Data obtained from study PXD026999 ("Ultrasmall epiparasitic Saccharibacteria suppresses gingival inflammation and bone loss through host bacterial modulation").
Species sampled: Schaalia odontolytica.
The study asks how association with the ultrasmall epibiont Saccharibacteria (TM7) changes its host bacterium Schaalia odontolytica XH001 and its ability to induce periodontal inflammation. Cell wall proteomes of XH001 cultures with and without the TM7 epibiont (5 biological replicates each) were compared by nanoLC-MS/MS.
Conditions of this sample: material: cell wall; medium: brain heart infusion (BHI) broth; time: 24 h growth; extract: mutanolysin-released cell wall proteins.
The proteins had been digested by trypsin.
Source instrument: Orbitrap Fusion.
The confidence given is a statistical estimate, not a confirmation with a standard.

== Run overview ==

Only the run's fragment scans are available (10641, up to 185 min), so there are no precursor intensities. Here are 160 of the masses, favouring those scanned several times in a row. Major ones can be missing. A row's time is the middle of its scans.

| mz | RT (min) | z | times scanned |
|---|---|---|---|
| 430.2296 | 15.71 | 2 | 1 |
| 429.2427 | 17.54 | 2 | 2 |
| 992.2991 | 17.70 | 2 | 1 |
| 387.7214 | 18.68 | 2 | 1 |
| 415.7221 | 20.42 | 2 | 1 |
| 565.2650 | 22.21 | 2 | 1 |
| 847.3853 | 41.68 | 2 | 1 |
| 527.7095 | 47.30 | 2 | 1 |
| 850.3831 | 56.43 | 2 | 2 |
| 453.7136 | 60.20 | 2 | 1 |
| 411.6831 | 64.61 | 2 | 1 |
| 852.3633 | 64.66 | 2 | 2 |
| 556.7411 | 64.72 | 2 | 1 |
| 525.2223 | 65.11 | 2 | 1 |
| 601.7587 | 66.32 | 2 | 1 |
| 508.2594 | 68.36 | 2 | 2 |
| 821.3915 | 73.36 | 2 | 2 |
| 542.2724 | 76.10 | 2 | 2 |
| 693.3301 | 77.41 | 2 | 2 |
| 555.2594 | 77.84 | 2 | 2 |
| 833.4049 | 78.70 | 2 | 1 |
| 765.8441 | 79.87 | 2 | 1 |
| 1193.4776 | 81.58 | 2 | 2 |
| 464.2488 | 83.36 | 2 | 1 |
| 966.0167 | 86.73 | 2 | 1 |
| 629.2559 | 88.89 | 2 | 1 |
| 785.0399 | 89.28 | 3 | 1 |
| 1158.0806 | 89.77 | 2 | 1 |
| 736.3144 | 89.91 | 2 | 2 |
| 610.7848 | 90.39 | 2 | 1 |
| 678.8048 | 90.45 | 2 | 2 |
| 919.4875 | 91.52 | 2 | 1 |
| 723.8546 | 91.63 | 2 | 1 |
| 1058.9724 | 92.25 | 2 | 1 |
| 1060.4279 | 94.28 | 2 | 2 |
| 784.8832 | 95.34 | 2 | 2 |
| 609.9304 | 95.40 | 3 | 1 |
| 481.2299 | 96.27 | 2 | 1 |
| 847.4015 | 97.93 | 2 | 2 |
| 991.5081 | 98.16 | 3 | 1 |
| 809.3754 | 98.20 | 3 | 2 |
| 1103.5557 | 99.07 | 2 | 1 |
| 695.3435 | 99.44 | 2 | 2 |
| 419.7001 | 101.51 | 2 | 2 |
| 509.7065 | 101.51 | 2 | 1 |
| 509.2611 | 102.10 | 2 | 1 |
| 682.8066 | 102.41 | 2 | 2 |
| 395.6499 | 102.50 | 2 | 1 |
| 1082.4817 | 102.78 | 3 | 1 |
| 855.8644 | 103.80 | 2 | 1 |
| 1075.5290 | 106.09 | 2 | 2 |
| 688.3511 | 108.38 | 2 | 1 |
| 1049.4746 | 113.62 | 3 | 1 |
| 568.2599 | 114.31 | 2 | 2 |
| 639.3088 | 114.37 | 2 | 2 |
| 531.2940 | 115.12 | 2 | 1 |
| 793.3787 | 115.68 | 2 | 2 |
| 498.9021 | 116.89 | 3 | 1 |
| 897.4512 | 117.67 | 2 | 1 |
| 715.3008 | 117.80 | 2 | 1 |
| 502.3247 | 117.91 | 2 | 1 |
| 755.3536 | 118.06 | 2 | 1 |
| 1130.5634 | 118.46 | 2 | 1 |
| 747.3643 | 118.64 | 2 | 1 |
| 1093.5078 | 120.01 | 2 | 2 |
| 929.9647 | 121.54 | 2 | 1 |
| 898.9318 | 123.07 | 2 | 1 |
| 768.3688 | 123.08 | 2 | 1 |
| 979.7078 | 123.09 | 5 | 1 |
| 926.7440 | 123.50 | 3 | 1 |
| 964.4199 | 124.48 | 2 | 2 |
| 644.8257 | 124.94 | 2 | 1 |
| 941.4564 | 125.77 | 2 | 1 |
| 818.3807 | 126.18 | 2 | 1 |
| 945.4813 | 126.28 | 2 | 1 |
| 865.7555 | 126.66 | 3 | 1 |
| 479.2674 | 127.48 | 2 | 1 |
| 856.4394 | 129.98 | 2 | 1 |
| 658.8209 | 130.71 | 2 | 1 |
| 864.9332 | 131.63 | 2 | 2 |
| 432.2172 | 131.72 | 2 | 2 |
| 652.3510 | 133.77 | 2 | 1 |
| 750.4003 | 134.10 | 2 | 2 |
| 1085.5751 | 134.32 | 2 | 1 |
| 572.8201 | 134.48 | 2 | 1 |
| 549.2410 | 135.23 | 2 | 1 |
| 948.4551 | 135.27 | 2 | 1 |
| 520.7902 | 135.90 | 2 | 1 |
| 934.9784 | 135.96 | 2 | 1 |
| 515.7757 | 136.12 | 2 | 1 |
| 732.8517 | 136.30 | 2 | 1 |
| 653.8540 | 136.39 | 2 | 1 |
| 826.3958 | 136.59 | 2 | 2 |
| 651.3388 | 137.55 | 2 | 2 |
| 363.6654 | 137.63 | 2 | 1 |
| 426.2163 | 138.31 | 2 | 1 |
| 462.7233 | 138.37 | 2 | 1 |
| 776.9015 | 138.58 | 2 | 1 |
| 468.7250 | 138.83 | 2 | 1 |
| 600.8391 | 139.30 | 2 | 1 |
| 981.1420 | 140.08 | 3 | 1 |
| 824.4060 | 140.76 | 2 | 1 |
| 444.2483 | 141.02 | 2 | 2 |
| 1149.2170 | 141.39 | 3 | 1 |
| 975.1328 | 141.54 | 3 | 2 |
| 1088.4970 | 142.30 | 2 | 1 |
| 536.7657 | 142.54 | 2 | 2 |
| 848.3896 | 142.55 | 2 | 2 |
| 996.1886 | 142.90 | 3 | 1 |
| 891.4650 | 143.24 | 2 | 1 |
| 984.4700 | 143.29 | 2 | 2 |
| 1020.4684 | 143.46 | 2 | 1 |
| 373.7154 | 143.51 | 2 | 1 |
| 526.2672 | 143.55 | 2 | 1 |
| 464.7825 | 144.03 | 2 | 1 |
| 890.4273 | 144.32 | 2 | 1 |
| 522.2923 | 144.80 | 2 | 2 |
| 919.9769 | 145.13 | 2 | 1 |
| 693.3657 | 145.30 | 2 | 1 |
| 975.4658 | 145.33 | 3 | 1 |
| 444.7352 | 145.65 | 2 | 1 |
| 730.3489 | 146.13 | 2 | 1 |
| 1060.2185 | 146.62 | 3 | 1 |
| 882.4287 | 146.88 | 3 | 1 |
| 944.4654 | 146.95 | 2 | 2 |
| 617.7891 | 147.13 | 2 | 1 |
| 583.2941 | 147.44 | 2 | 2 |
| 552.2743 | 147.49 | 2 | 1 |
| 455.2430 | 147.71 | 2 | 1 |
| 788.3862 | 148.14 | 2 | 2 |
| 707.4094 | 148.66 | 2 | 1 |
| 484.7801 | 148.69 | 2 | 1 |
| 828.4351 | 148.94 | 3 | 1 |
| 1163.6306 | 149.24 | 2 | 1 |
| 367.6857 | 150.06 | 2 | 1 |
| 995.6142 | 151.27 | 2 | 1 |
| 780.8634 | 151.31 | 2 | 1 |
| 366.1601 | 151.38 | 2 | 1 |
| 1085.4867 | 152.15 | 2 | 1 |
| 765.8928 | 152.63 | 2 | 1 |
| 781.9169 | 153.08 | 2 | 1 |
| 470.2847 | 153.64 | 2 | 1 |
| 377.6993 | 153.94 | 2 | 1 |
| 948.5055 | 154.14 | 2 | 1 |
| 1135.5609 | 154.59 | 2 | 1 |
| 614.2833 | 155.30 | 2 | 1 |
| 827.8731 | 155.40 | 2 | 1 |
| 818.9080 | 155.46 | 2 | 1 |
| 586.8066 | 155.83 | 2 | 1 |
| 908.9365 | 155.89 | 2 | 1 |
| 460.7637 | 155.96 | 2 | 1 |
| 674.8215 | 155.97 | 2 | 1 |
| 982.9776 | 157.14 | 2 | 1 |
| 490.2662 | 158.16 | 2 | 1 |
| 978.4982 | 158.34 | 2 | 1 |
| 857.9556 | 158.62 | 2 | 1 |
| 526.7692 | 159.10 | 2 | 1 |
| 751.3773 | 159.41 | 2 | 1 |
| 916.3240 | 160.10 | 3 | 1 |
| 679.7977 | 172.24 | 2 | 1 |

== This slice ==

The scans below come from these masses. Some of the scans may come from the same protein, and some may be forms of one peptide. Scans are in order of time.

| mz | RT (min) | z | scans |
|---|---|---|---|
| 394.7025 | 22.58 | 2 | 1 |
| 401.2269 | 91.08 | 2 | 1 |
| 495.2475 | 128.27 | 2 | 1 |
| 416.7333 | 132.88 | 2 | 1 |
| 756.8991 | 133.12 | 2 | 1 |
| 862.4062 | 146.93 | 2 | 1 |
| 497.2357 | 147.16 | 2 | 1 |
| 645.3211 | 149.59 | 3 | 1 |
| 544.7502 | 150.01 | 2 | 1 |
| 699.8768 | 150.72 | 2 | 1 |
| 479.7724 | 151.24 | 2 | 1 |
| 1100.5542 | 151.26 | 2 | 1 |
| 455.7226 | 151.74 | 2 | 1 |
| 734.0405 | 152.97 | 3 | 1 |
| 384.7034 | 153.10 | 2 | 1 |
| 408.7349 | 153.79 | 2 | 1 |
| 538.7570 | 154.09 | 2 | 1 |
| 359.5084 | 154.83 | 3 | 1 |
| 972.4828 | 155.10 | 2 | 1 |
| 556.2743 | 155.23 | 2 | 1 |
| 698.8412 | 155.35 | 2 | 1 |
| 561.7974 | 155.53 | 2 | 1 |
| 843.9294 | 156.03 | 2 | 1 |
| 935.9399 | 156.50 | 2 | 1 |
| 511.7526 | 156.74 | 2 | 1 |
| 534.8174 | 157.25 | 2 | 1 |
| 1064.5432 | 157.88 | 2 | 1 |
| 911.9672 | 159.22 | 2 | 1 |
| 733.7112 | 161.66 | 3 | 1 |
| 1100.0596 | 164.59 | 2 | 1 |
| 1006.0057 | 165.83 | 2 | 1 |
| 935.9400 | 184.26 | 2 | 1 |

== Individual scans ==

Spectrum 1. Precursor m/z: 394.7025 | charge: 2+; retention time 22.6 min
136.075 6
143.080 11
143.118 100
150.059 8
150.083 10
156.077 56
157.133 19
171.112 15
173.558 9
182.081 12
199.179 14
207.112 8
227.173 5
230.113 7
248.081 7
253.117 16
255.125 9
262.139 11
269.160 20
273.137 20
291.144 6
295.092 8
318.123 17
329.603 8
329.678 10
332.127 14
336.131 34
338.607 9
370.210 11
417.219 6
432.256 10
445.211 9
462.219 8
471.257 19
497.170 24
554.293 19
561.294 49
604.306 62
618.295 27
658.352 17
Fragment assignments:
- y1+, 156.077
- y2+, 269.160
- y3+, 370.210
- y4+, 471.257
- y5+, 618.295
- b2+, 171.112
- y5-CH4SO+, 554.293
- a2+, 143.118
First choice: GIM[Oxidation]TTIH
Posterior probability: 0.99

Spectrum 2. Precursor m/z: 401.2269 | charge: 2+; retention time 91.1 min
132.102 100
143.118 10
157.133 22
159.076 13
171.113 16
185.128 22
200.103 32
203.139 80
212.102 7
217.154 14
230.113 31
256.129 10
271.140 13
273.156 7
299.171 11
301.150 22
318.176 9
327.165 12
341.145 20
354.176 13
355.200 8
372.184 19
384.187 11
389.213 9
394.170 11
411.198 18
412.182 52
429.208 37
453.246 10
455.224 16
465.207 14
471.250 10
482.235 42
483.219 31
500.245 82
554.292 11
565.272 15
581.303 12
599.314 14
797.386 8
Fragment assignments:
- y1+, 132.102
- y2+, 203.139
- b2+, 159.076
- b3+, 230.113
- b4+, 301.150
- b5+, 429.208
- b6+, 500.245
- b7+, 599.314
- y2-H2O+, 185.128
- b3-H2O+, 212.102
- b5-H2O+, 411.198
- b5-NH3+, 412.182
- b6-H2O+, 482.235
- b6-NH3+, 483.219
- b7-H2O+, 581.303
- a4+, 273.156
- internal AV-CO, 143.118
- internal AV, 171.113
- internal AQ, 200.103
- internal AAQ, 271.140
- internal QAV, 299.171
First choice: TGAAQAVAL
Posterior probability: 0.99

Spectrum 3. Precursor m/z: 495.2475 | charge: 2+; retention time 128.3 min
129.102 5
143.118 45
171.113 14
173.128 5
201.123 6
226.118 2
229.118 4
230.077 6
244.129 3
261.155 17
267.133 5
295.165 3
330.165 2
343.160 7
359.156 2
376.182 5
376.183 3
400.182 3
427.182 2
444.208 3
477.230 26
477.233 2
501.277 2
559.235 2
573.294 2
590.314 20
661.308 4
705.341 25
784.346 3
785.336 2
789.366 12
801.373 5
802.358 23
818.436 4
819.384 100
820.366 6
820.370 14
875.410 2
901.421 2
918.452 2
Fragment assignments:
- y2+, 261.155
- y3+, 376.183
- y4+, 477.230
- y5+, 590.314
- y6+, 705.341
- y7+, 819.384
- y8+, 918.452
- b2+, 171.113
- b4+, 400.182
- y1-H2O+, 129.102
- y2-NH3+, 244.129
- y3-NH3+, 359.156
- y7-H2O+, 801.373
- y7-NH3+, 802.358
- y8-NH3+, 901.421
- a2+, 143.118
- internal DL-CO, 201.123
- internal DL, 229.118
- internal ND, 230.077
- internal DLT, 330.165
- internal NDL, 343.160
- internal NDLT, 444.208
First choice: AVNDLTDNK
Posterior probability: 0.99

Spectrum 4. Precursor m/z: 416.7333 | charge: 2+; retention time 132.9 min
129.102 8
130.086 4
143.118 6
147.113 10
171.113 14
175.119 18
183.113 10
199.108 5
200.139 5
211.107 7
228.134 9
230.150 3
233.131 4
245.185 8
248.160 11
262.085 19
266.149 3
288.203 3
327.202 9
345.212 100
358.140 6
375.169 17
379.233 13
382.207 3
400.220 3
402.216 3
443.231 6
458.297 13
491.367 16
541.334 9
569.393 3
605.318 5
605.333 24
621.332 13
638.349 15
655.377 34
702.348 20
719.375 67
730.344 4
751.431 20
Fragment assignments:
- y1+, 147.113
- y2+, 248.160
- y3+, 345.212
- y4+, 458.297
- y5+, 605.333
- y6+, 719.375
- b2+, 228.134
- b3+, 375.169
- y1-H2O+, 129.102
- y1-NH3+, 130.086
- y2-H2O+, 230.150
- y3-H2O+, 327.202
- y5-CH4SO+, 541.334
- y6-CH4SO+, 655.377
- y6-NH3+, 702.348
- b2-NH3+, 211.107
- b3-NH3+, 358.140
- a2+, 200.139
- internal PT-CO, 171.113
- internal PT, 199.108
- internal NM[Oxidation], 262.085
First choice: LNM[Oxidation]IPTK
Posterior probability: 0.99

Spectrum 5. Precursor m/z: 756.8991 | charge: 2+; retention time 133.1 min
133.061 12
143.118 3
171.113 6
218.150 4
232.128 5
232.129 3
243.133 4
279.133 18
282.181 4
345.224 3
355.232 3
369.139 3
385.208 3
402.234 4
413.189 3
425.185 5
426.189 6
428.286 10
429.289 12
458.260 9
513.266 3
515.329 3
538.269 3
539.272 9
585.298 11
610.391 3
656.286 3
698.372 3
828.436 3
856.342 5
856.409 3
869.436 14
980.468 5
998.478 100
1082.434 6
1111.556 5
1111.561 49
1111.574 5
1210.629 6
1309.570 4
Fragment assignments:
- y1+, 133.061
- y2+, 232.129
- y4+, 402.234
- b4+, 385.208
- b5+, 513.266
- b9+, 869.436
- b10+, 998.478
- b11+, 1111.561
- b12+, 1210.629
- b10-H2O+, 980.468
- internal VA-CO, 143.118
- internal VA, 171.113
- internal LE, 243.133
First choice: AALEQGADIEIVAVN
Posterior probability: 0.99

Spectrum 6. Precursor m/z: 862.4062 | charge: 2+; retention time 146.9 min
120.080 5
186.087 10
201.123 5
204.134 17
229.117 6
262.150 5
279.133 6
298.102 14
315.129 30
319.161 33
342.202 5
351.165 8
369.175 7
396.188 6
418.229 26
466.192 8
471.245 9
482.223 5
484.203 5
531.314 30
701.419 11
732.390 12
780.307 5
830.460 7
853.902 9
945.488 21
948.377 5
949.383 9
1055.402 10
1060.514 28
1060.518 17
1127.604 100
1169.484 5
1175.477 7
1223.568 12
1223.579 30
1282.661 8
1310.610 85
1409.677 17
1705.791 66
Fragment assignments:
- y2+, 204.134
- y3+, 319.161
- y4+, 418.229
- y5+, 531.314
- y7+, 701.419
- y8+, 830.460
- y9+, 945.488
- y10+, 1060.514
- y11+, 1223.579
- y12+, 1310.610
- y13+, 1409.677
- b2+, 186.087
- b3+, 315.129
- b3-NH3+, 298.102
- b4-H2O+, 396.188
- b5-NH3+, 484.203
- b11-H2O+, 1175.477
- internal EV-CO, 201.123
- internal EV, 229.117
First choice: QGEVSYDDEGIIVDGK
Posterior probability: 0.99

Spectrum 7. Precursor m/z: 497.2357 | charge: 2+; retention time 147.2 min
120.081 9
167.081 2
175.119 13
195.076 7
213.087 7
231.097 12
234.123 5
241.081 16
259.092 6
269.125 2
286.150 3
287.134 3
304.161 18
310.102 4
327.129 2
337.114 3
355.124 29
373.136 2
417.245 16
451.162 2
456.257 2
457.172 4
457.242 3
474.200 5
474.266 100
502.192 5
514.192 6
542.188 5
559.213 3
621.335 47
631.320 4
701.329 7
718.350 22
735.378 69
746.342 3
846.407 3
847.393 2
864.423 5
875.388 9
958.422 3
Fragment assignments:
- y1+, 175.119
- y2+, 304.161
- y3+, 417.245
- y4+, 474.266
- y5+, 621.335
- y6+, 735.378
- y7+, 864.423
- b2+, 259.092
- b3+, 373.136
- y2-H2O+, 286.150
- y2-NH3+, 287.134
- y4-H2O+, 456.257
- y4-NH3+, 457.242
- y6-NH3+, 718.350
- y7-H2O+, 846.407
- y7-NH3+, 847.393
- b2-H2O+, 241.081
- b3-H2O+, 355.124
- b4-H2O+, 502.192
- b5-H2O+, 559.213
- a2+, 231.097
- immonium F, 120.081
First choice: EENFGIER
Posterior probability: 0.99

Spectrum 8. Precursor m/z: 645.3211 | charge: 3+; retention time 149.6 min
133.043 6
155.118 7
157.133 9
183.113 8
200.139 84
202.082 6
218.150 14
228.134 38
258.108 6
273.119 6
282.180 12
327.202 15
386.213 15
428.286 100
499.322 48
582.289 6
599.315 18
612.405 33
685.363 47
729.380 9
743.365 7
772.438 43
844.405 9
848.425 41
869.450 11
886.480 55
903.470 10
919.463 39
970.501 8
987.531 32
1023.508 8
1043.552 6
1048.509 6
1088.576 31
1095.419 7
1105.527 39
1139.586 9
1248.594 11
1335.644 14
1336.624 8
Fragment assignments:
- y2+, 218.150
- y4+, 428.286
- y5+, 499.322
- y6+, 612.405
- y7+, 772.438
- y8+, 886.480
- y9+, 987.531
- y10+, 1088.576
- y12+, 1335.644
- b2+, 228.134
- b3+, 327.202
- b6+, 599.315
- y8-NH3+, 869.450
- y9-NH3+, 970.501
- b6-NH3+, 582.289
- a2+, 200.139
- internal SN, 202.082
- internal SNA, 273.119
- internal LAP, 282.180
- immonium C(cam), 133.043
First choice: NIVSNASC[Carbamidomethyl]TTNC[Carbamidomethyl]LAPLAK
Posterior probability: 0.99

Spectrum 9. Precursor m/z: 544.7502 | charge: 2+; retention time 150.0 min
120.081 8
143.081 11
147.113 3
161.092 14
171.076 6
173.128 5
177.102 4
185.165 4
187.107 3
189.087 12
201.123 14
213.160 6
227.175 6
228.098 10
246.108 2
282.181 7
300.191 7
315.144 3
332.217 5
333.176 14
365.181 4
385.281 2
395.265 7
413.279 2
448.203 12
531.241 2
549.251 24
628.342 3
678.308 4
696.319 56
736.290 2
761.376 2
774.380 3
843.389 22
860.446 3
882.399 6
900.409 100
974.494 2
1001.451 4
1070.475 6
Fragment assignments:
- y1+, 147.113
- y3+, 333.176
- y4+, 448.203
- y5+, 549.251
- y6+, 696.319
- y7+, 843.389
- y8+, 900.409
- y9+, 1001.451
- b2+, 189.087
- b3+, 246.108
- y5-H2O+, 531.241
- y6-H2O+, 678.308
- y8-H2O+, 882.399
- b2-H2O+, 171.076
- b3-H2O+, 228.098
- a2+, 161.092
- immonium F, 120.081
First choice: STGFFTDGEK
Posterior probability: 0.99

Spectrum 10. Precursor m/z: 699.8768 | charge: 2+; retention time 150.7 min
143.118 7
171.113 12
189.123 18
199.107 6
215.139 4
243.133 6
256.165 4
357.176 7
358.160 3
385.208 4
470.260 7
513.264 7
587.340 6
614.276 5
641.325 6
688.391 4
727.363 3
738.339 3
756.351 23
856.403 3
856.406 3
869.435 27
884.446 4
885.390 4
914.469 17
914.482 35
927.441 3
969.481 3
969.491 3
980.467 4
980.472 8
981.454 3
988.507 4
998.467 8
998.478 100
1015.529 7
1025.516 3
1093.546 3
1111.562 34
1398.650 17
Compared with scan 5, the neutral mass is about 114.04 Da lighter. The peaks in common include scan 5's b4+, b5+, b9+, b10+ and b11+.
Fragment assignments:
- y2+, 189.123
- b3+, 256.165
- b4+, 385.208
- b5+, 513.264
- b7+, 641.325
- b8+, 756.351
- b9+, 869.435
- b10+, 998.478
- b11+, 1111.562
- y2-H2O+, 171.113
- b8-H2O+, 738.339
- b10-H2O+, 980.467
- b10-NH3+, 981.454
- b11-H2O+, 1093.546
- internal LE-CO, 215.139
- internal LE, 243.133
- internal GADI, 357.176
- internal DIE, 358.160
First choice: AALEQGADIEIVAV
Posterior probability: 0.99

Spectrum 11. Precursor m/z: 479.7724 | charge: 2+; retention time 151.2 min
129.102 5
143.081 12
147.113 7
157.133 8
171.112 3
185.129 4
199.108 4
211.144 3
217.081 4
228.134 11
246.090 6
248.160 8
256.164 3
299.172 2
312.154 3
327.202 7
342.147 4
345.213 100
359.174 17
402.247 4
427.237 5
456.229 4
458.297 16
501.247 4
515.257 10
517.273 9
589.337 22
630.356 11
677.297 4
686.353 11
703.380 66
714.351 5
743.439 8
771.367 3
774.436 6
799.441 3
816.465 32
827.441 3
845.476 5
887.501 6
Compared with scan 4, the neutral mass is about 126.08 Da heavier. Recurring here: that scan's y1+, y2+, y3+ and y4+. Moved by the same mass: that scan's b3+ to 501.247 (b5+ here).
Fragment assignments:
- y1+, 147.113
- y2+, 248.160
- y3+, 345.213
- y4+, 458.297
- y5+, 589.337
- y6+, 703.380
- y7+, 816.465
- y8+, 887.501
- b2+, 143.081
- b3+, 256.164
- b5+, 501.247
- y1-H2O+, 129.102
- y3-H2O+, 327.202
- y6-NH3+, 686.353
- y7-NH3+, 799.441
- internal AL-CO, 157.133
- internal PT-CO, 171.112
- internal AL, 185.129
- internal PT, 199.108
- internal IP, 211.144
- internal LN, 228.134
- internal NM, 246.090
- internal ALN, 299.172
- internal LNM, 359.174
- internal NMIP, 456.229
First choice: AALNMIPTK
Posterior probability: 0.99

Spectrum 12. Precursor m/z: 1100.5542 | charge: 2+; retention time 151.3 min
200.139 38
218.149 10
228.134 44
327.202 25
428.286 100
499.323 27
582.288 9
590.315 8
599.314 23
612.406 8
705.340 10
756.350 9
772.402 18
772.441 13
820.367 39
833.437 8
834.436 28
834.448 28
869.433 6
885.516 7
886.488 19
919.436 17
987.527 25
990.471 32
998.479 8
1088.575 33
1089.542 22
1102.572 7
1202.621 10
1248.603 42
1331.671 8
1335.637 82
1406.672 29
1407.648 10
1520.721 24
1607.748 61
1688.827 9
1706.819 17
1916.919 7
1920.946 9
Against scan 5, the neutral mass is about 687.31 Da heavier. The peaks in common include that scan's b9+ and b10+. Moved by the same mass: that scan's y1+ to 820.367 (y7+ here), y2+ to 919.436 (y8+ here), y4+ to 1089.542 (y10+ here).
Fragment assignments:
- y5+, 590.315
- y6+, 705.340
- y7+, 820.367
- y8+, 919.436
- y9+, 990.471
- y10+, 1089.542
- y11+, 1202.621
- y12+, 1331.671
- b8+, 756.350
- b9+, 869.433
- b10+, 998.479
First choice: AALEQGADIEIVAVN[Deamidated]DLTDNK
Posterior probability: 0.90

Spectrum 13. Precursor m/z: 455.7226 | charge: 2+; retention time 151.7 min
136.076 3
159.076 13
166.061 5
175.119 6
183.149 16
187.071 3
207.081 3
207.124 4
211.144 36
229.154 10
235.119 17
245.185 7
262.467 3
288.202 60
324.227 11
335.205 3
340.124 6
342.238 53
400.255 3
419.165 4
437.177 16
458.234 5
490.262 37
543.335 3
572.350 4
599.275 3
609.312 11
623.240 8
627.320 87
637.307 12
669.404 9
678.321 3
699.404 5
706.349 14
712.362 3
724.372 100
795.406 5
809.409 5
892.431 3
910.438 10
Fragment assignments:
- y1+, 175.119
- y2+, 288.202
- y4+, 490.262
- y5+, 627.320
- y6+, 724.372
- y7+, 795.406
- b2+, 187.071
- b6+, 623.240
- y5-H2O+, 609.312
- a2+, 159.076
- parent+, 910.438
- internal PH-CO, 207.124
- internal PH, 235.119
- internal HSD, 340.124
- internal PHSD, 437.177
First choice: DAPHSDLR
Posterior probability: 0.99

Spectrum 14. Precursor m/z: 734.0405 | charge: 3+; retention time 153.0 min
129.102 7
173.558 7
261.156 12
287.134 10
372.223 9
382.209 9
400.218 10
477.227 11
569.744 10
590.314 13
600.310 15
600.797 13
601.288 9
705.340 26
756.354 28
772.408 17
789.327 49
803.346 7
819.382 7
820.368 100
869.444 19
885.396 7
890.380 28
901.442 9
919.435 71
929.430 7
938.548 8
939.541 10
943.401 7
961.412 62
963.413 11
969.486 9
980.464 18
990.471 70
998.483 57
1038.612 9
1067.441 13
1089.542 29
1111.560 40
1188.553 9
The same neutral mass as scan 12, at another charge, but 2 min later. Shared peaks include that scan's b9+, b10+, y5+, y6+, y7+, y8+, y9+ and y10+.
Fragment assignments:
- y2+, 261.156
- y4+, 477.227
- y5+, 590.314
- y6+, 705.340
- y7+, 820.368
- y8+, 919.435
- y9+, 990.471
- y10+, 1089.542
- b8+, 756.354
- b9+, 869.444
- b10+, 998.483
- b11+, 1111.560
- y1-H2O+, 129.102
- y7-NH3+, 803.346
- b10-H2O+, 980.464
First choice: AALEQGADIEIVAVN[Deamidated]DLTDNK
Posterior probability: 0.99

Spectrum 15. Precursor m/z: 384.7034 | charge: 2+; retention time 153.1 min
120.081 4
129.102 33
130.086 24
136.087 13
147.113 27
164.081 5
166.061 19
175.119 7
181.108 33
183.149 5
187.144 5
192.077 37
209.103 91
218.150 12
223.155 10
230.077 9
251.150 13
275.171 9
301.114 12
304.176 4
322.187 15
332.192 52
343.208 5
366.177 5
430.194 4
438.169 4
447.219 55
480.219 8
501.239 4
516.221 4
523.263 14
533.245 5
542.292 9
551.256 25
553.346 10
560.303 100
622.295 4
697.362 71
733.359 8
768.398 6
Fragment assignments:
- y1+, 147.113
- y2+, 218.150
- y3+, 275.171
- y4+, 332.192
- y5+, 447.219
- y6+, 560.303
- y7+, 697.362
- b2+, 209.103
- b3+, 322.187
- b6+, 551.256
- b7+, 622.295
- y1-H2O+, 129.102
- y1-NH3+, 130.086
- y5-NH3+, 430.194
- y6-H2O+, 542.292
- b3-H2O+, 304.176
- b6-H2O+, 533.245
- a2+, 181.108
- a6+, 523.263
- parent+, 768.398
- internal HL-CO, 223.155
- internal DGG, 230.077
- internal HL, 251.150
- internal DGGA, 301.114
- internal HLD, 366.177
First choice: AHLDGGAK
Posterior probability: 0.99

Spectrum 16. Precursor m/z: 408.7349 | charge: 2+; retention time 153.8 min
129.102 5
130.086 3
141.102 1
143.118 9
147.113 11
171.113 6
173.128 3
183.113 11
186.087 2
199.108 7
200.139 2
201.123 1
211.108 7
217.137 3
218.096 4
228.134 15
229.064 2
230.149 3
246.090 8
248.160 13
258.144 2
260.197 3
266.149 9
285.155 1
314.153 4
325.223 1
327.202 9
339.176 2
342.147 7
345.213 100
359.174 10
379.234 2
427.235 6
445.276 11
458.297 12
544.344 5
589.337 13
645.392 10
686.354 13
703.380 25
Relative to scan 4, the neutral mass is about 16.00 Da lighter. The peaks in common include that scan's b2+, y1+, y2+, y3+ and y4+. Shifted by that mass: scan 4's b3+ to 359.174, y5+ to 589.337, y6+ to 703.380.
Fragment assignments:
- y1+, 147.113
- y2+, 248.160
- y3+, 345.213
- y4+, 458.297
- y5+, 589.337
- y6+, 703.380
- b2+, 228.134
- b3+, 359.174
- y1-H2O+, 129.102
- y1-NH3+, 130.086
- y2-H2O+, 230.149
- y3-H2O+, 327.202
- y6-NH3+, 686.354
- b2-NH3+, 211.108
- b3-NH3+, 342.147
- a2+, 200.139
- internal PT-CO, 171.113
- internal PT, 199.108
- internal NM-CO, 218.096
- internal NM, 246.090
First choice: LNMIPTK
Posterior probability: 0.99

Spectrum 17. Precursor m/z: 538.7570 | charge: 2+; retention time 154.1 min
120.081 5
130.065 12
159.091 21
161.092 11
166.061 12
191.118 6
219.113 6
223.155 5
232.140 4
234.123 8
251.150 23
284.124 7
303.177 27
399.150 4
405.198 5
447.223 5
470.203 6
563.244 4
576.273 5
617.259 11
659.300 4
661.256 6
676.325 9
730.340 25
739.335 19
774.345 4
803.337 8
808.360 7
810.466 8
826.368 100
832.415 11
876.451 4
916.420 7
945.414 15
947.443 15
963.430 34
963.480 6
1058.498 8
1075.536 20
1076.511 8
Fragment assignments:
- y2+, 303.177
- y5+, 576.273
- y6+, 739.335
- y7+, 826.368
- y8+, 963.430
- b2+, 251.150
- b7+, 774.345
- y7-H2O+, 808.360
- y8-H2O+, 945.414
- a2+, 223.155
- parent+, 1076.511
First choice: IHSYTGDQR
Posterior probability: 0.90

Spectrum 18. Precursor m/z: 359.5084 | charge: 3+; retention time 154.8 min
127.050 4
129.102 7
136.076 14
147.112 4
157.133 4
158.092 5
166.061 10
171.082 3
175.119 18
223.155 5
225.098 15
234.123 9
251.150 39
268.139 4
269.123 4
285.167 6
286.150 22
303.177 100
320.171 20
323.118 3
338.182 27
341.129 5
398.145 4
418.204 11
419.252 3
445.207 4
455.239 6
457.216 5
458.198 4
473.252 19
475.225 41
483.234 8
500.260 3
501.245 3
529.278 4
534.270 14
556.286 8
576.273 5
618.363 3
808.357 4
The same neutral mass as scan 17, in a different charge state. Recurring here: scan 17's b2+, y2+ and y5+.
Fragment assignments:
- y1+, 175.119
- y2+, 303.177
- y3+, 418.204
- y4+, 475.225
- y5+, 576.273
- b2+, 251.150
- b3+, 338.182
- b4+, 501.245
- y1-NH3+, 158.092
- y2-H2O+, 285.167
- y2-NH3+, 286.150
- y4-H2O+, 457.216
- y4-NH3+, 458.198
- y7-H2O+, 808.357
- b3-H2O+, 320.171
- b4-H2O+, 483.234
- a2+, 223.155
- a4+, 473.252
- internal HS, 225.098
- immonium Y, 136.076
First choice: IHSYTGDQR
Posterior probability: 0.99

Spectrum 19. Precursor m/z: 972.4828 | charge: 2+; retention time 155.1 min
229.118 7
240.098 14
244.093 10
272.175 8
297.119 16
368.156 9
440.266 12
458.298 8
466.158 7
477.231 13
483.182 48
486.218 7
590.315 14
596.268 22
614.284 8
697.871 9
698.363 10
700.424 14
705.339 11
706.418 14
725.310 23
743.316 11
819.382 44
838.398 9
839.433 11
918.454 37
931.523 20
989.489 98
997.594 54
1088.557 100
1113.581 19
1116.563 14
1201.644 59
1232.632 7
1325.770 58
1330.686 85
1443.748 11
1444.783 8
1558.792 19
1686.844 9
Compared with scan 3, the neutral mass is about 954.47 Da heavier. Shared peaks include scan 3's y4+, y5+, y6+, y7+ and y8+.
Fragment assignments:
- y4+, 477.231
- y5+, 590.315
- y6+, 705.339
- y7+, 819.382
- y8+, 918.454
- y9+, 989.489
- y10+, 1088.557
- y11+, 1201.644
- y12+, 1330.686
- y13+, 1443.748
- y14+, 1558.792
- y16+, 1686.844
- b6+, 614.284
- b7+, 743.316
- b2-H2O+, 240.098
- b3-H2O+, 297.119
- b4-H2O+, 368.156
- b5-H2O+, 483.182
- b6-H2O+, 596.268
- b7-H2O+, 725.310
- b8-H2O+, 838.398
- internal DI, 229.118
- internal GAD, 244.093
First choice: EQGADIEIVAVNDLTDNK
Posterior probability: 0.99

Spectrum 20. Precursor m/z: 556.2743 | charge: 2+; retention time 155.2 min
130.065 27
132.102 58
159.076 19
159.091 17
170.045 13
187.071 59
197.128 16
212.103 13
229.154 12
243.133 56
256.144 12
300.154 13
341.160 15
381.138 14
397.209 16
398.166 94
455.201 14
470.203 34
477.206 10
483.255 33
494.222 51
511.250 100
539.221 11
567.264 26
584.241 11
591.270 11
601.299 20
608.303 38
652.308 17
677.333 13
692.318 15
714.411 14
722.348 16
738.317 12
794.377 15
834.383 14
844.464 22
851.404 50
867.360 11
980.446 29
Fragment assignments:
- y1+, 132.102
- y5+, 601.299
- b2+, 212.103
- b4+, 398.166
- b5+, 511.250
- b6+, 608.303
- b7+, 794.377
- b8+, 851.404
- b9+, 980.446
- y2-H2O+, 243.133
- y3-H2O+, 300.154
- b4-NH3+, 381.138
- b5-NH3+, 494.222
- b8-NH3+, 834.383
- a5+, 483.255
- internal AD-CO, 159.076
- internal AD, 187.071
- internal PWG, 341.160
- internal PADL, 397.209
- internal PWGE, 470.203
- immonium W, 159.091
First choice: NPADLPWGEL
Posterior probability: 0.99

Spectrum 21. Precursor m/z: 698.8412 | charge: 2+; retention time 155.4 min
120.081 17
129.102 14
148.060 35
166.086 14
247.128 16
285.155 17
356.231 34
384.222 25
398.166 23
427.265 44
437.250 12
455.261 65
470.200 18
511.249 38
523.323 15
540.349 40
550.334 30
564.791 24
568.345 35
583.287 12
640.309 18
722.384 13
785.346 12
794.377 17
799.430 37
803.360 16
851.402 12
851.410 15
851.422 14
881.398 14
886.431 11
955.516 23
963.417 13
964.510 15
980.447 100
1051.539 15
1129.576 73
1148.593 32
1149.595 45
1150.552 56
Compared with scan 20, this peptide measures about 285.13 Da heavier. Recurring here: scan 20's b4+, b5+, b7+, b8+ and b9+. Moved by the same mass: that scan's y5+ to 886.431 (y8+ here).
Fragment assignments:
- y1+, 148.060
- y2+, 247.128
- y8+, 886.431
- b4+, 398.166
- b5+, 511.249
- b7+, 794.377
- b8+, 851.402
- b9+, 980.447
- b11+, 1150.552
- b9-NH3+, 963.417
- internal PWGE, 470.200
- internal PWGEL, 583.287
- internal PWGELG, 640.309
First choice: NPADLPWGELGVE
Posterior probability: 0.99

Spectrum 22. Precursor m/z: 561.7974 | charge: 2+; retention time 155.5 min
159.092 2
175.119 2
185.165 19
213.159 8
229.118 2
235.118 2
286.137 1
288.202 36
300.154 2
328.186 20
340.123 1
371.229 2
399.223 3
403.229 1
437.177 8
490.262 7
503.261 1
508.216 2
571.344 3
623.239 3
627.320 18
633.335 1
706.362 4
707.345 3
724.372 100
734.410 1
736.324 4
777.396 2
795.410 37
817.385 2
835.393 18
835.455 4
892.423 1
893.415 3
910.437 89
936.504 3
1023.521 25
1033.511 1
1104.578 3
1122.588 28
Relative to scan 13, this peptide measures about 212.15 Da heavier. Shared peaks include that scan's y1+, y2+, y4+, y5+, y6+ and y7+. Shifted by that mass: scan 13's b2+ to 399.223 (b4+ here), b6+ to 835.393 (b8+ here).
Fragment assignments:
- y1+, 175.119
- y2+, 288.202
- y3+, 403.229
- y4+, 490.262
- y5+, 627.320
- y6+, 724.372
- y7+, 795.410
- y8+, 910.437
- y9+, 1023.521
- b2+, 213.159
- b3+, 328.186
- b4+, 399.223
- b6+, 633.335
- b8+, 835.393
- y6-H2O+, 706.362
- y6-NH3+, 707.345
- y7-H2O+, 777.396
- y8-H2O+, 892.423
- y8-NH3+, 893.415
- y9-H2O++, 503.261
- b8-H2O+, 817.385
- a2+, 185.165
- a4+, 371.229
- parent+, 1122.588
- internal LD, 229.118
- internal PH, 235.118
- internal LDA, 300.154
- internal HSD, 340.123
- internal PHSD, 437.177
First choice: VLDAPHSDLR
Posterior probability: 0.99

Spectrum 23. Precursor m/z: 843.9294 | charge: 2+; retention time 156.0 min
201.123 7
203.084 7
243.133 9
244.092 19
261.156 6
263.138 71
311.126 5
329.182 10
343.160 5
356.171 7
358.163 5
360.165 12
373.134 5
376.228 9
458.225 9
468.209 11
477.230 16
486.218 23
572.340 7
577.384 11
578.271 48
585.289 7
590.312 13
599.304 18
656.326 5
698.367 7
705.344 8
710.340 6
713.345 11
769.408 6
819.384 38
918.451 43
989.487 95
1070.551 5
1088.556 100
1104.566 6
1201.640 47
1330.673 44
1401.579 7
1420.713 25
Relative to scan 19, this peptide measures about 257.11 Da lighter. Recurring here: scan 19's y5+, y6+, y7+, y8+, y9+, y10+, y11+ and y12+. Shifted by that mass: scan 19's b7+ to 486.218 (b5+ here).
Fragment assignments:
- y2+, 261.156
- y4+, 477.230
- y5+, 590.312
- y6+, 705.344
- y7+, 819.384
- y8+, 918.451
- y9+, 989.487
- y10+, 1088.556
- y11+, 1201.640
- y12+, 1330.673
- b3+, 244.092
- b5+, 486.218
- b6+, 599.304
- b7+, 698.367
- b8+, 769.408
- y10-H2O+, 1070.551
- b5-H2O+, 468.209
- a5+, 458.225
- internal IE, 243.133
- internal NDL, 343.160
- internal DIE, 358.163
First choice: GADIEIVAVNDLTDNK
Posterior probability: 0.99

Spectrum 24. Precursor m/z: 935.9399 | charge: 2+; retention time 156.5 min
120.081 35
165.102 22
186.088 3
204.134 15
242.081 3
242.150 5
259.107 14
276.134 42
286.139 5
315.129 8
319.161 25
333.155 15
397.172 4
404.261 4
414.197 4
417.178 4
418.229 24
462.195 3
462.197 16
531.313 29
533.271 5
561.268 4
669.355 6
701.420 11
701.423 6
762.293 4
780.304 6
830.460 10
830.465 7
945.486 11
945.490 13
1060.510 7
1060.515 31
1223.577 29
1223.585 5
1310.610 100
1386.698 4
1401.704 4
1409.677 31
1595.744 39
Compared with scan 6, this peptide measures about 147.07 Da heavier. Recurring here: scan 6's y5+, y7+, y8+, y9+, y10+, y11+, y12+ and y13+. Shifted by that mass: scan 6's b2+ to 333.155 (b3+ here), b3+ to 462.197 (b4+ here).
Fragment assignments:
- y2+, 204.134
- y3+, 319.161
- y4+, 418.229
- y5+, 531.313
- y7+, 701.420
- y8+, 830.460
- y9+, 945.490
- y10+, 1060.515
- y11+, 1223.577
- y12+, 1310.610
- y13+, 1409.677
- y15+, 1595.744
- b2+, 276.134
- b3+, 333.155
- b4+, 462.197
- b5+, 561.268
- b2-NH3+, 259.107
- a5+, 533.271
- internal QG, 186.088
- internal GEV, 286.139
- internal QGE, 315.129
- internal QGEV, 414.197
- immonium F, 120.081
First choice: FQGEVSYDDEGIIVDGK
Posterior probability: 0.99

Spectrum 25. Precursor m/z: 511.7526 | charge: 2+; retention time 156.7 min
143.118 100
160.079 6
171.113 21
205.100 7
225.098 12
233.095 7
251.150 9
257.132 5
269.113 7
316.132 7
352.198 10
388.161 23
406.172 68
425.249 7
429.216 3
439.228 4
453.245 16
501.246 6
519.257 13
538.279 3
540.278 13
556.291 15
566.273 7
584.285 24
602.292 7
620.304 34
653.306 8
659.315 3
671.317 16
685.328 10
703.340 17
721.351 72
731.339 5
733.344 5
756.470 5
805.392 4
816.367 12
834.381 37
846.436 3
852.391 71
Fragment assignments:
- y2+, 269.113
- y3+, 406.172
- y4+, 519.257
- y5+, 620.304
- y6+, 721.351
- y7+, 852.391
- b2+, 171.113
- y3-H2O+, 388.161
- y4-H2O+, 501.246
- y5-H2O+, 602.292
- y6-H2O+, 703.340
- y7-H2O+, 834.381
- a2+, 143.118
- internal MT-CO, 205.100
- internal HS, 225.098
- internal MT, 233.095
- internal IH, 251.150
- internal TIH, 352.198
- internal TIHS, 439.228
- internal TTIH, 453.245
First choice: GIMTTIHSY
Posterior probability: 0.99

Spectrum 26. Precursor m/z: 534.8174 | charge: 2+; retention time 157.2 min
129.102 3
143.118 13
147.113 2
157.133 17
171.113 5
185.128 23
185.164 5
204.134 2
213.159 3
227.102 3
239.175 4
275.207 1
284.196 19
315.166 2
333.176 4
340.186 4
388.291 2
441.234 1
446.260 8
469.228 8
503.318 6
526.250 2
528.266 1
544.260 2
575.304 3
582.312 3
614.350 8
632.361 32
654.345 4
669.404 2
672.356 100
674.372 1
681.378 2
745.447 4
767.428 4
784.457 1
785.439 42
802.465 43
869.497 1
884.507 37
Fragment assignments:
- y1+, 147.113
- y2+, 204.134
- y3+, 333.176
- y4+, 446.260
- y5+, 575.304
- y6+, 672.356
- y7+, 785.439
- y8+, 884.507
- b2+, 185.128
- b3+, 284.196
- y1-H2O+, 129.102
- y3-H2O+, 315.166
- y6-H2O+, 654.345
- y7-H2O+, 767.428
- a2+, 157.133
- internal LV-CO, 185.164
- internal LV, 213.159
- internal PE, 227.102
- internal LPE, 340.186
- internal PELE, 469.228
- internal PELEG, 526.250
First choice: ALVLPELEGK
Posterior probability: 0.99

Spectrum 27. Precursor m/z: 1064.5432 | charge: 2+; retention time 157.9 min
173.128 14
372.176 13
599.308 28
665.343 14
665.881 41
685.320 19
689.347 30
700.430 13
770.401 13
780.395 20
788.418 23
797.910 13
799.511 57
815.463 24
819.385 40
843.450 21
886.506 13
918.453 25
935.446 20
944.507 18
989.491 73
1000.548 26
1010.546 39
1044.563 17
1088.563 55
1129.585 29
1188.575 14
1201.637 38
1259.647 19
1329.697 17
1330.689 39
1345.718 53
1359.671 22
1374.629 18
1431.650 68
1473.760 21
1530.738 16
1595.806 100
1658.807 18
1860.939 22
Against scan 19, this peptide measures about 184.12 Da heavier. The peaks in common include scan 19's y7+, y8+, y9+, y10+, y11+ and y12+.
Fragment assignments:
- y7+, 819.385
- y8+, 918.453
- y9+, 989.491
- y10+, 1088.563
- y11+, 1201.637
- y12+, 1330.689
- b7+, 685.320
- b8-H2O+, 780.395
First choice: ALEQGADIEIVAVNDLTDNK
Posterior probability: 0.90

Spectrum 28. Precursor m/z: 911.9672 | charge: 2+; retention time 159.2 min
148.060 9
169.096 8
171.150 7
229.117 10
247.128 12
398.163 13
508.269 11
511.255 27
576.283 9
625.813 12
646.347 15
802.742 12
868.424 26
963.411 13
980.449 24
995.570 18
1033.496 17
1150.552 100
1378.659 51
Compared with scan 21, this peptide measures about 426.25 Da heavier. Recurring here: that scan's b4+, b5+, b9+, b11+, y1+ and y2+.
Fragment assignments:
- y1+, 148.060
- y2+, 247.128
- b4+, 398.163
- b5+, 511.255
- b9+, 980.449
- b11+, 1150.552
- b13+, 1378.659
- y2-H2O+, 229.117
- b9-NH3+, 963.411
- internal PA, 169.096
First choice: NPADLPWGELGVEVVVE
Posterior probability: 0.90

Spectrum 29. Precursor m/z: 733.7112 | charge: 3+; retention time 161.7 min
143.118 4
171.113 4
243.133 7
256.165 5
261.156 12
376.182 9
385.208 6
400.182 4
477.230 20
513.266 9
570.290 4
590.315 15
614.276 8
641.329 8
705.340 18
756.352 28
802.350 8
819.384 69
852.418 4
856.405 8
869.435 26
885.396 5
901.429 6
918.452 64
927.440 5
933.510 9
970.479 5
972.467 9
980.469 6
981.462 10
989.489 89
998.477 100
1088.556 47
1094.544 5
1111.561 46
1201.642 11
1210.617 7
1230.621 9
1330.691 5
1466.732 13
Against scan 12, this peptide measures about 0.98 Da lighter. The peaks in common include that scan's b8+, b9+, b10+, y5+ and y6+. Shifted by that mass: scan 12's y7+ to 819.384, y8+ to 918.452, y9+ to 989.489, y10+ to 1088.556, y11+ to 1201.642.
Fragment assignments:
- y2+, 261.156
- y3+, 376.182
- y4+, 477.230
- y5+, 590.315
- y6+, 705.340
- y7+, 819.384
- y8+, 918.452
- y9+, 989.489
- y10+, 1088.556
- y11+, 1201.642
- y12+, 1330.691
- b3+, 256.165
- b4+, 385.208
- b5+, 513.266
- b6+, 570.290
- b7+, 641.329
- b8+, 756.352
- b9+, 869.435
- b10+, 998.477
- b11+, 1111.561
- y7-NH3+, 802.350
- y8-NH3+, 901.429
- b10-H2O+, 980.469
- b11-NH3+, 1094.544
- a10+, 970.479
- internal VA-CO, 143.118
- internal VA, 171.113
- internal LE, 243.133
- internal AVND, 400.182
First choice: AALEQGADIEIVAVNDLTDNK
Posterior probability: 0.99

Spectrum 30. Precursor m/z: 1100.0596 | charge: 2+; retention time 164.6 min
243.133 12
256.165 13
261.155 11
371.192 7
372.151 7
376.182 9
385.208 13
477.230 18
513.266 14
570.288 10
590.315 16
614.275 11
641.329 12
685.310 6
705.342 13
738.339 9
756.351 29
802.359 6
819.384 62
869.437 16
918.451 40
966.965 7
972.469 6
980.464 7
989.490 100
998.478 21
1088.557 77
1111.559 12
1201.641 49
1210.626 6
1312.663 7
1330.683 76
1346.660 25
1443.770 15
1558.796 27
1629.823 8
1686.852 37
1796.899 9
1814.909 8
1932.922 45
Same neutral mass as scan 29, at another charge, but 3 min later. Recurring here: that scan's y5+, y6+, y7+, y8+, y9+, y10+, y11+ and y12+.
Fragment assignments:
- y2+, 261.155
- y3+, 376.182
- y4+, 477.230
- y5+, 590.315
- y6+, 705.342
- y7+, 819.384
- y8+, 918.451
- y9+, 989.490
- y10+, 1088.557
- y11+, 1201.641
- y12+, 1330.683
- y13+, 1443.770
- y14+, 1558.796
- y15+, 1629.823
- y16+, 1686.852
- y17+, 1814.909
- b3+, 256.165
- b4+, 385.208
- b5+, 513.266
- b6+, 570.288
- b7+, 641.329
- b8+, 756.351
- b9+, 869.437
- b10+, 998.478
- b11+, 1111.559
- b12+, 1210.626
- y7-NH3+, 802.359
- y12-H2O+, 1312.663
- y17-H2O+, 1796.899
- b8-H2O+, 738.339
- b10-H2O+, 980.464
- internal LE, 243.133
- internal LEQ, 371.192
- internal QGAD, 372.151
First choice: AALEQGADIEIVAVNDLTDNK
Posterior probability: 0.99

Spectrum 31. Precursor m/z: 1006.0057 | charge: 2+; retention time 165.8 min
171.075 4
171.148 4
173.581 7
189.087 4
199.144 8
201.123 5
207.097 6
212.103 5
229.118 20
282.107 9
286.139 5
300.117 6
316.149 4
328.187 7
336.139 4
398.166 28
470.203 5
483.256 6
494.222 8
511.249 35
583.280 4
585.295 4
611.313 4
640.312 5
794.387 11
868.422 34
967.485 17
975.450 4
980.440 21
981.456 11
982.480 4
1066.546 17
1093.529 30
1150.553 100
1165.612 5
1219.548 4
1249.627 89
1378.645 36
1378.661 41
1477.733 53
Relative to scan 28, this peptide measures about 188.08 Da heavier. Shared peaks include that scan's b4+, b5+, b9+, b11+ and b13+. Moved by the same mass: scan 28's y1+ to 336.139 (y3+ here).
Fragment assignments:
- y2+, 207.097
- y3+, 336.139
- b2+, 212.103
- b4+, 398.166
- b5+, 511.249
- b7+, 794.387
- b9+, 980.440
- b10+, 1093.529
- b11+, 1150.553
- b12+, 1249.627
- b13+, 1378.661
- b14+, 1477.733
- y2-H2O+, 189.087
- b5-NH3+, 494.222
- a5+, 483.256
- internal VV-CO, 171.148
- internal VV, 199.144
- internal DL-CO, 201.123
- internal DL, 229.118
- internal GVE, 286.139
- internal VES, 316.149
- internal VEV, 328.187
- internal PWGE, 470.203
- internal PWGELG, 640.312
First choice: NPADLPWGELGVEVVVEST
Posterior probability: 0.99

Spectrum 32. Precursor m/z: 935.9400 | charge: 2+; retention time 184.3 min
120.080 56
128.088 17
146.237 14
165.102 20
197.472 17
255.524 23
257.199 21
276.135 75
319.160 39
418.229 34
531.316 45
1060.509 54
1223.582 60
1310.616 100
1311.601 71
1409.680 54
The same precursor as scan 24, but 28 min later. The peaks in common include scan 24's b2+, y3+, y4+, y5+, y10+, y11+, y12+ and y13+.
Fragment assignments:
- y3+, 319.160
- y4+, 418.229
- y5+, 531.316
- y10+, 1060.509
- y11+, 1223.582
- y12+, 1310.616
- y13+, 1409.680
- b2+, 276.135
- immonium F, 120.080
First choice: FQGEVSYDDEGIIVDGK
Posterior probability: 0.99

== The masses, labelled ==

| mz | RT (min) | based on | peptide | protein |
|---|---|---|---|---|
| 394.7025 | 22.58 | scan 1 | GIM[Oxidation]TTIH | Glyceraldehyde-3-phosphate dehydrogenase (A0A0V8RR28) |
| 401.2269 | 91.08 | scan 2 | TGAAQAVAL | Glyceraldehyde-3-phosphate dehydrogenase (A0A0V8RR28) |
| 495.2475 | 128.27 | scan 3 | AVNDLTDNK | Glyceraldehyde-3-phosphate dehydrogenase (A0A0V8RR28) |
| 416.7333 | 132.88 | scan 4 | LNM[Oxidation]IPTK | Glyceraldehyde-3-phosphate dehydrogenase (A0A0V8RR28) |
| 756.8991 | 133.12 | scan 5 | AALEQGADIEIVAVN | Glyceraldehyde-3-phosphate dehydrogenase (A0A0V8RR28) |
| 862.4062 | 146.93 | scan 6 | QGEVSYDDEGIIVDGK | Glyceraldehyde-3-phosphate dehydrogenase (A0A0V8RR28) |
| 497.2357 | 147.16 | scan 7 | EENFGIER | Glyceraldehyde-3-phosphate dehydrogenase (A0A0V8RR28) |
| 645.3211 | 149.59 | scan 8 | NIVSNASC[Carbamidomethyl]TTNC[Carbamidomethyl]LAPLAK | Glyceraldehyde-3-phosphate dehydrogenase (A0A0V8RR28) |
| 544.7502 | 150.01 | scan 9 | STGFFTDGEK | Glyceraldehyde-3-phosphate dehydrogenase (A0A0V8RR28) |
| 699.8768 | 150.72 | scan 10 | AALEQGADIEIVAV | Glyceraldehyde-3-phosphate dehydrogenase (A0A0V8RR28) |
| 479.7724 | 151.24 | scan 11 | AALNMIPTK | Glyceraldehyde-3-phosphate dehydrogenase (A0A0V8RR28) |
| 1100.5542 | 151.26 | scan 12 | AALEQGADIEIVAVN[Deamidated]DLTDNK | Glyceraldehyde-3-phosphate dehydrogenase (A0A0V8RR28) |
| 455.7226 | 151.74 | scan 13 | DAPHSDLR | Glyceraldehyde-3-phosphate dehydrogenase (A0A0V8RR28) |
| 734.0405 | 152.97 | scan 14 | AALEQGADIEIVAVN[Deamidated]DLTDNK | Glyceraldehyde-3-phosphate dehydrogenase (A0A0V8RR28) |
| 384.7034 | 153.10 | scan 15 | AHLDGGAK | Glyceraldehyde-3-phosphate dehydrogenase (A0A0V8RR28) |
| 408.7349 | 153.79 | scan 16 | LNMIPTK | Glyceraldehyde-3-phosphate dehydrogenase (A0A0V8RR28) |
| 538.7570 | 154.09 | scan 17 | IHSYTGDQR | Glyceraldehyde-3-phosphate dehydrogenase (A0A0V8RR28) |
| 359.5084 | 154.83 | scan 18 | IHSYTGDQR | Glyceraldehyde-3-phosphate dehydrogenase (A0A0V8RR28) |
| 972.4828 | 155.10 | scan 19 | EQGADIEIVAVNDLTDNK | Glyceraldehyde-3-phosphate dehydrogenase (A0A0V8RR28) |
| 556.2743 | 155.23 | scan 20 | NPADLPWGEL | Glyceraldehyde-3-phosphate dehydrogenase (A0A0V8RR28) |
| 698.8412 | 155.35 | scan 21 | NPADLPWGELGVE | Glyceraldehyde-3-phosphate dehydrogenase (A0A0V8RR28) |
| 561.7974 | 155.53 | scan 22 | VLDAPHSDLR | Glyceraldehyde-3-phosphate dehydrogenase (A0A0V8RR28) |
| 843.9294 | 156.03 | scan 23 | GADIEIVAVNDLTDNK | Glyceraldehyde-3-phosphate dehydrogenase (A0A0V8RR28) |
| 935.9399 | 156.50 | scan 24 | FQGEVSYDDEGIIVDGK | Glyceraldehyde-3-phosphate dehydrogenase (A0A0V8RR28) |
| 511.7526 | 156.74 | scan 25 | GIMTTIHSY | Glyceraldehyde-3-phosphate dehydrogenase (A0A0V8RR28) |
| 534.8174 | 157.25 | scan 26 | ALVLPELEGK | Glyceraldehyde-3-phosphate dehydrogenase (A0A0V8RR28) |
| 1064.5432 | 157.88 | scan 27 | ALEQGADIEIVAVNDLTDNK | Glyceraldehyde-3-phosphate dehydrogenase (A0A0V8RR28) |
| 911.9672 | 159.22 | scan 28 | NPADLPWGELGVEVVVE | Glyceraldehyde-3-phosphate dehydrogenase (A0A0V8RR28) |
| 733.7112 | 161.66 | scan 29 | AALEQGADIEIVAVNDLTDNK | Glyceraldehyde-3-phosphate dehydrogenase (A0A0V8RR28) |
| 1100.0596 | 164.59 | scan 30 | AALEQGADIEIVAVNDLTDNK | Glyceraldehyde-3-phosphate dehydrogenase (A0A0V8RR28) |
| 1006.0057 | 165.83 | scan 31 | NPADLPWGELGVEVVVEST | Glyceraldehyde-3-phosphate dehydrogenase (A0A0V8RR28) |
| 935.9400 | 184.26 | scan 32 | FQGEVSYDDEGIIVDGK | Glyceraldehyde-3-phosphate dehydrogenase (A0A0V8RR28) |

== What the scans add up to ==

- Scans 1, 2, 3, 4, 5, 6, 7, 8, 9, 10, 11, 12, 13, 14, 15, 16, 17, 18, 19, 20, 21, 22, 23, 24, 25, 26, 27, 28, 29, 30, 31 and 32: 26 peptides of Glyceraldehyde-3-phosphate dehydrogenase (APY09_07955, A0A0V8RR28). These scans cover residues 20-40, 55-71, 80-106, 109-116, 146-163, 166-197 and 202-227 of its 335 residues.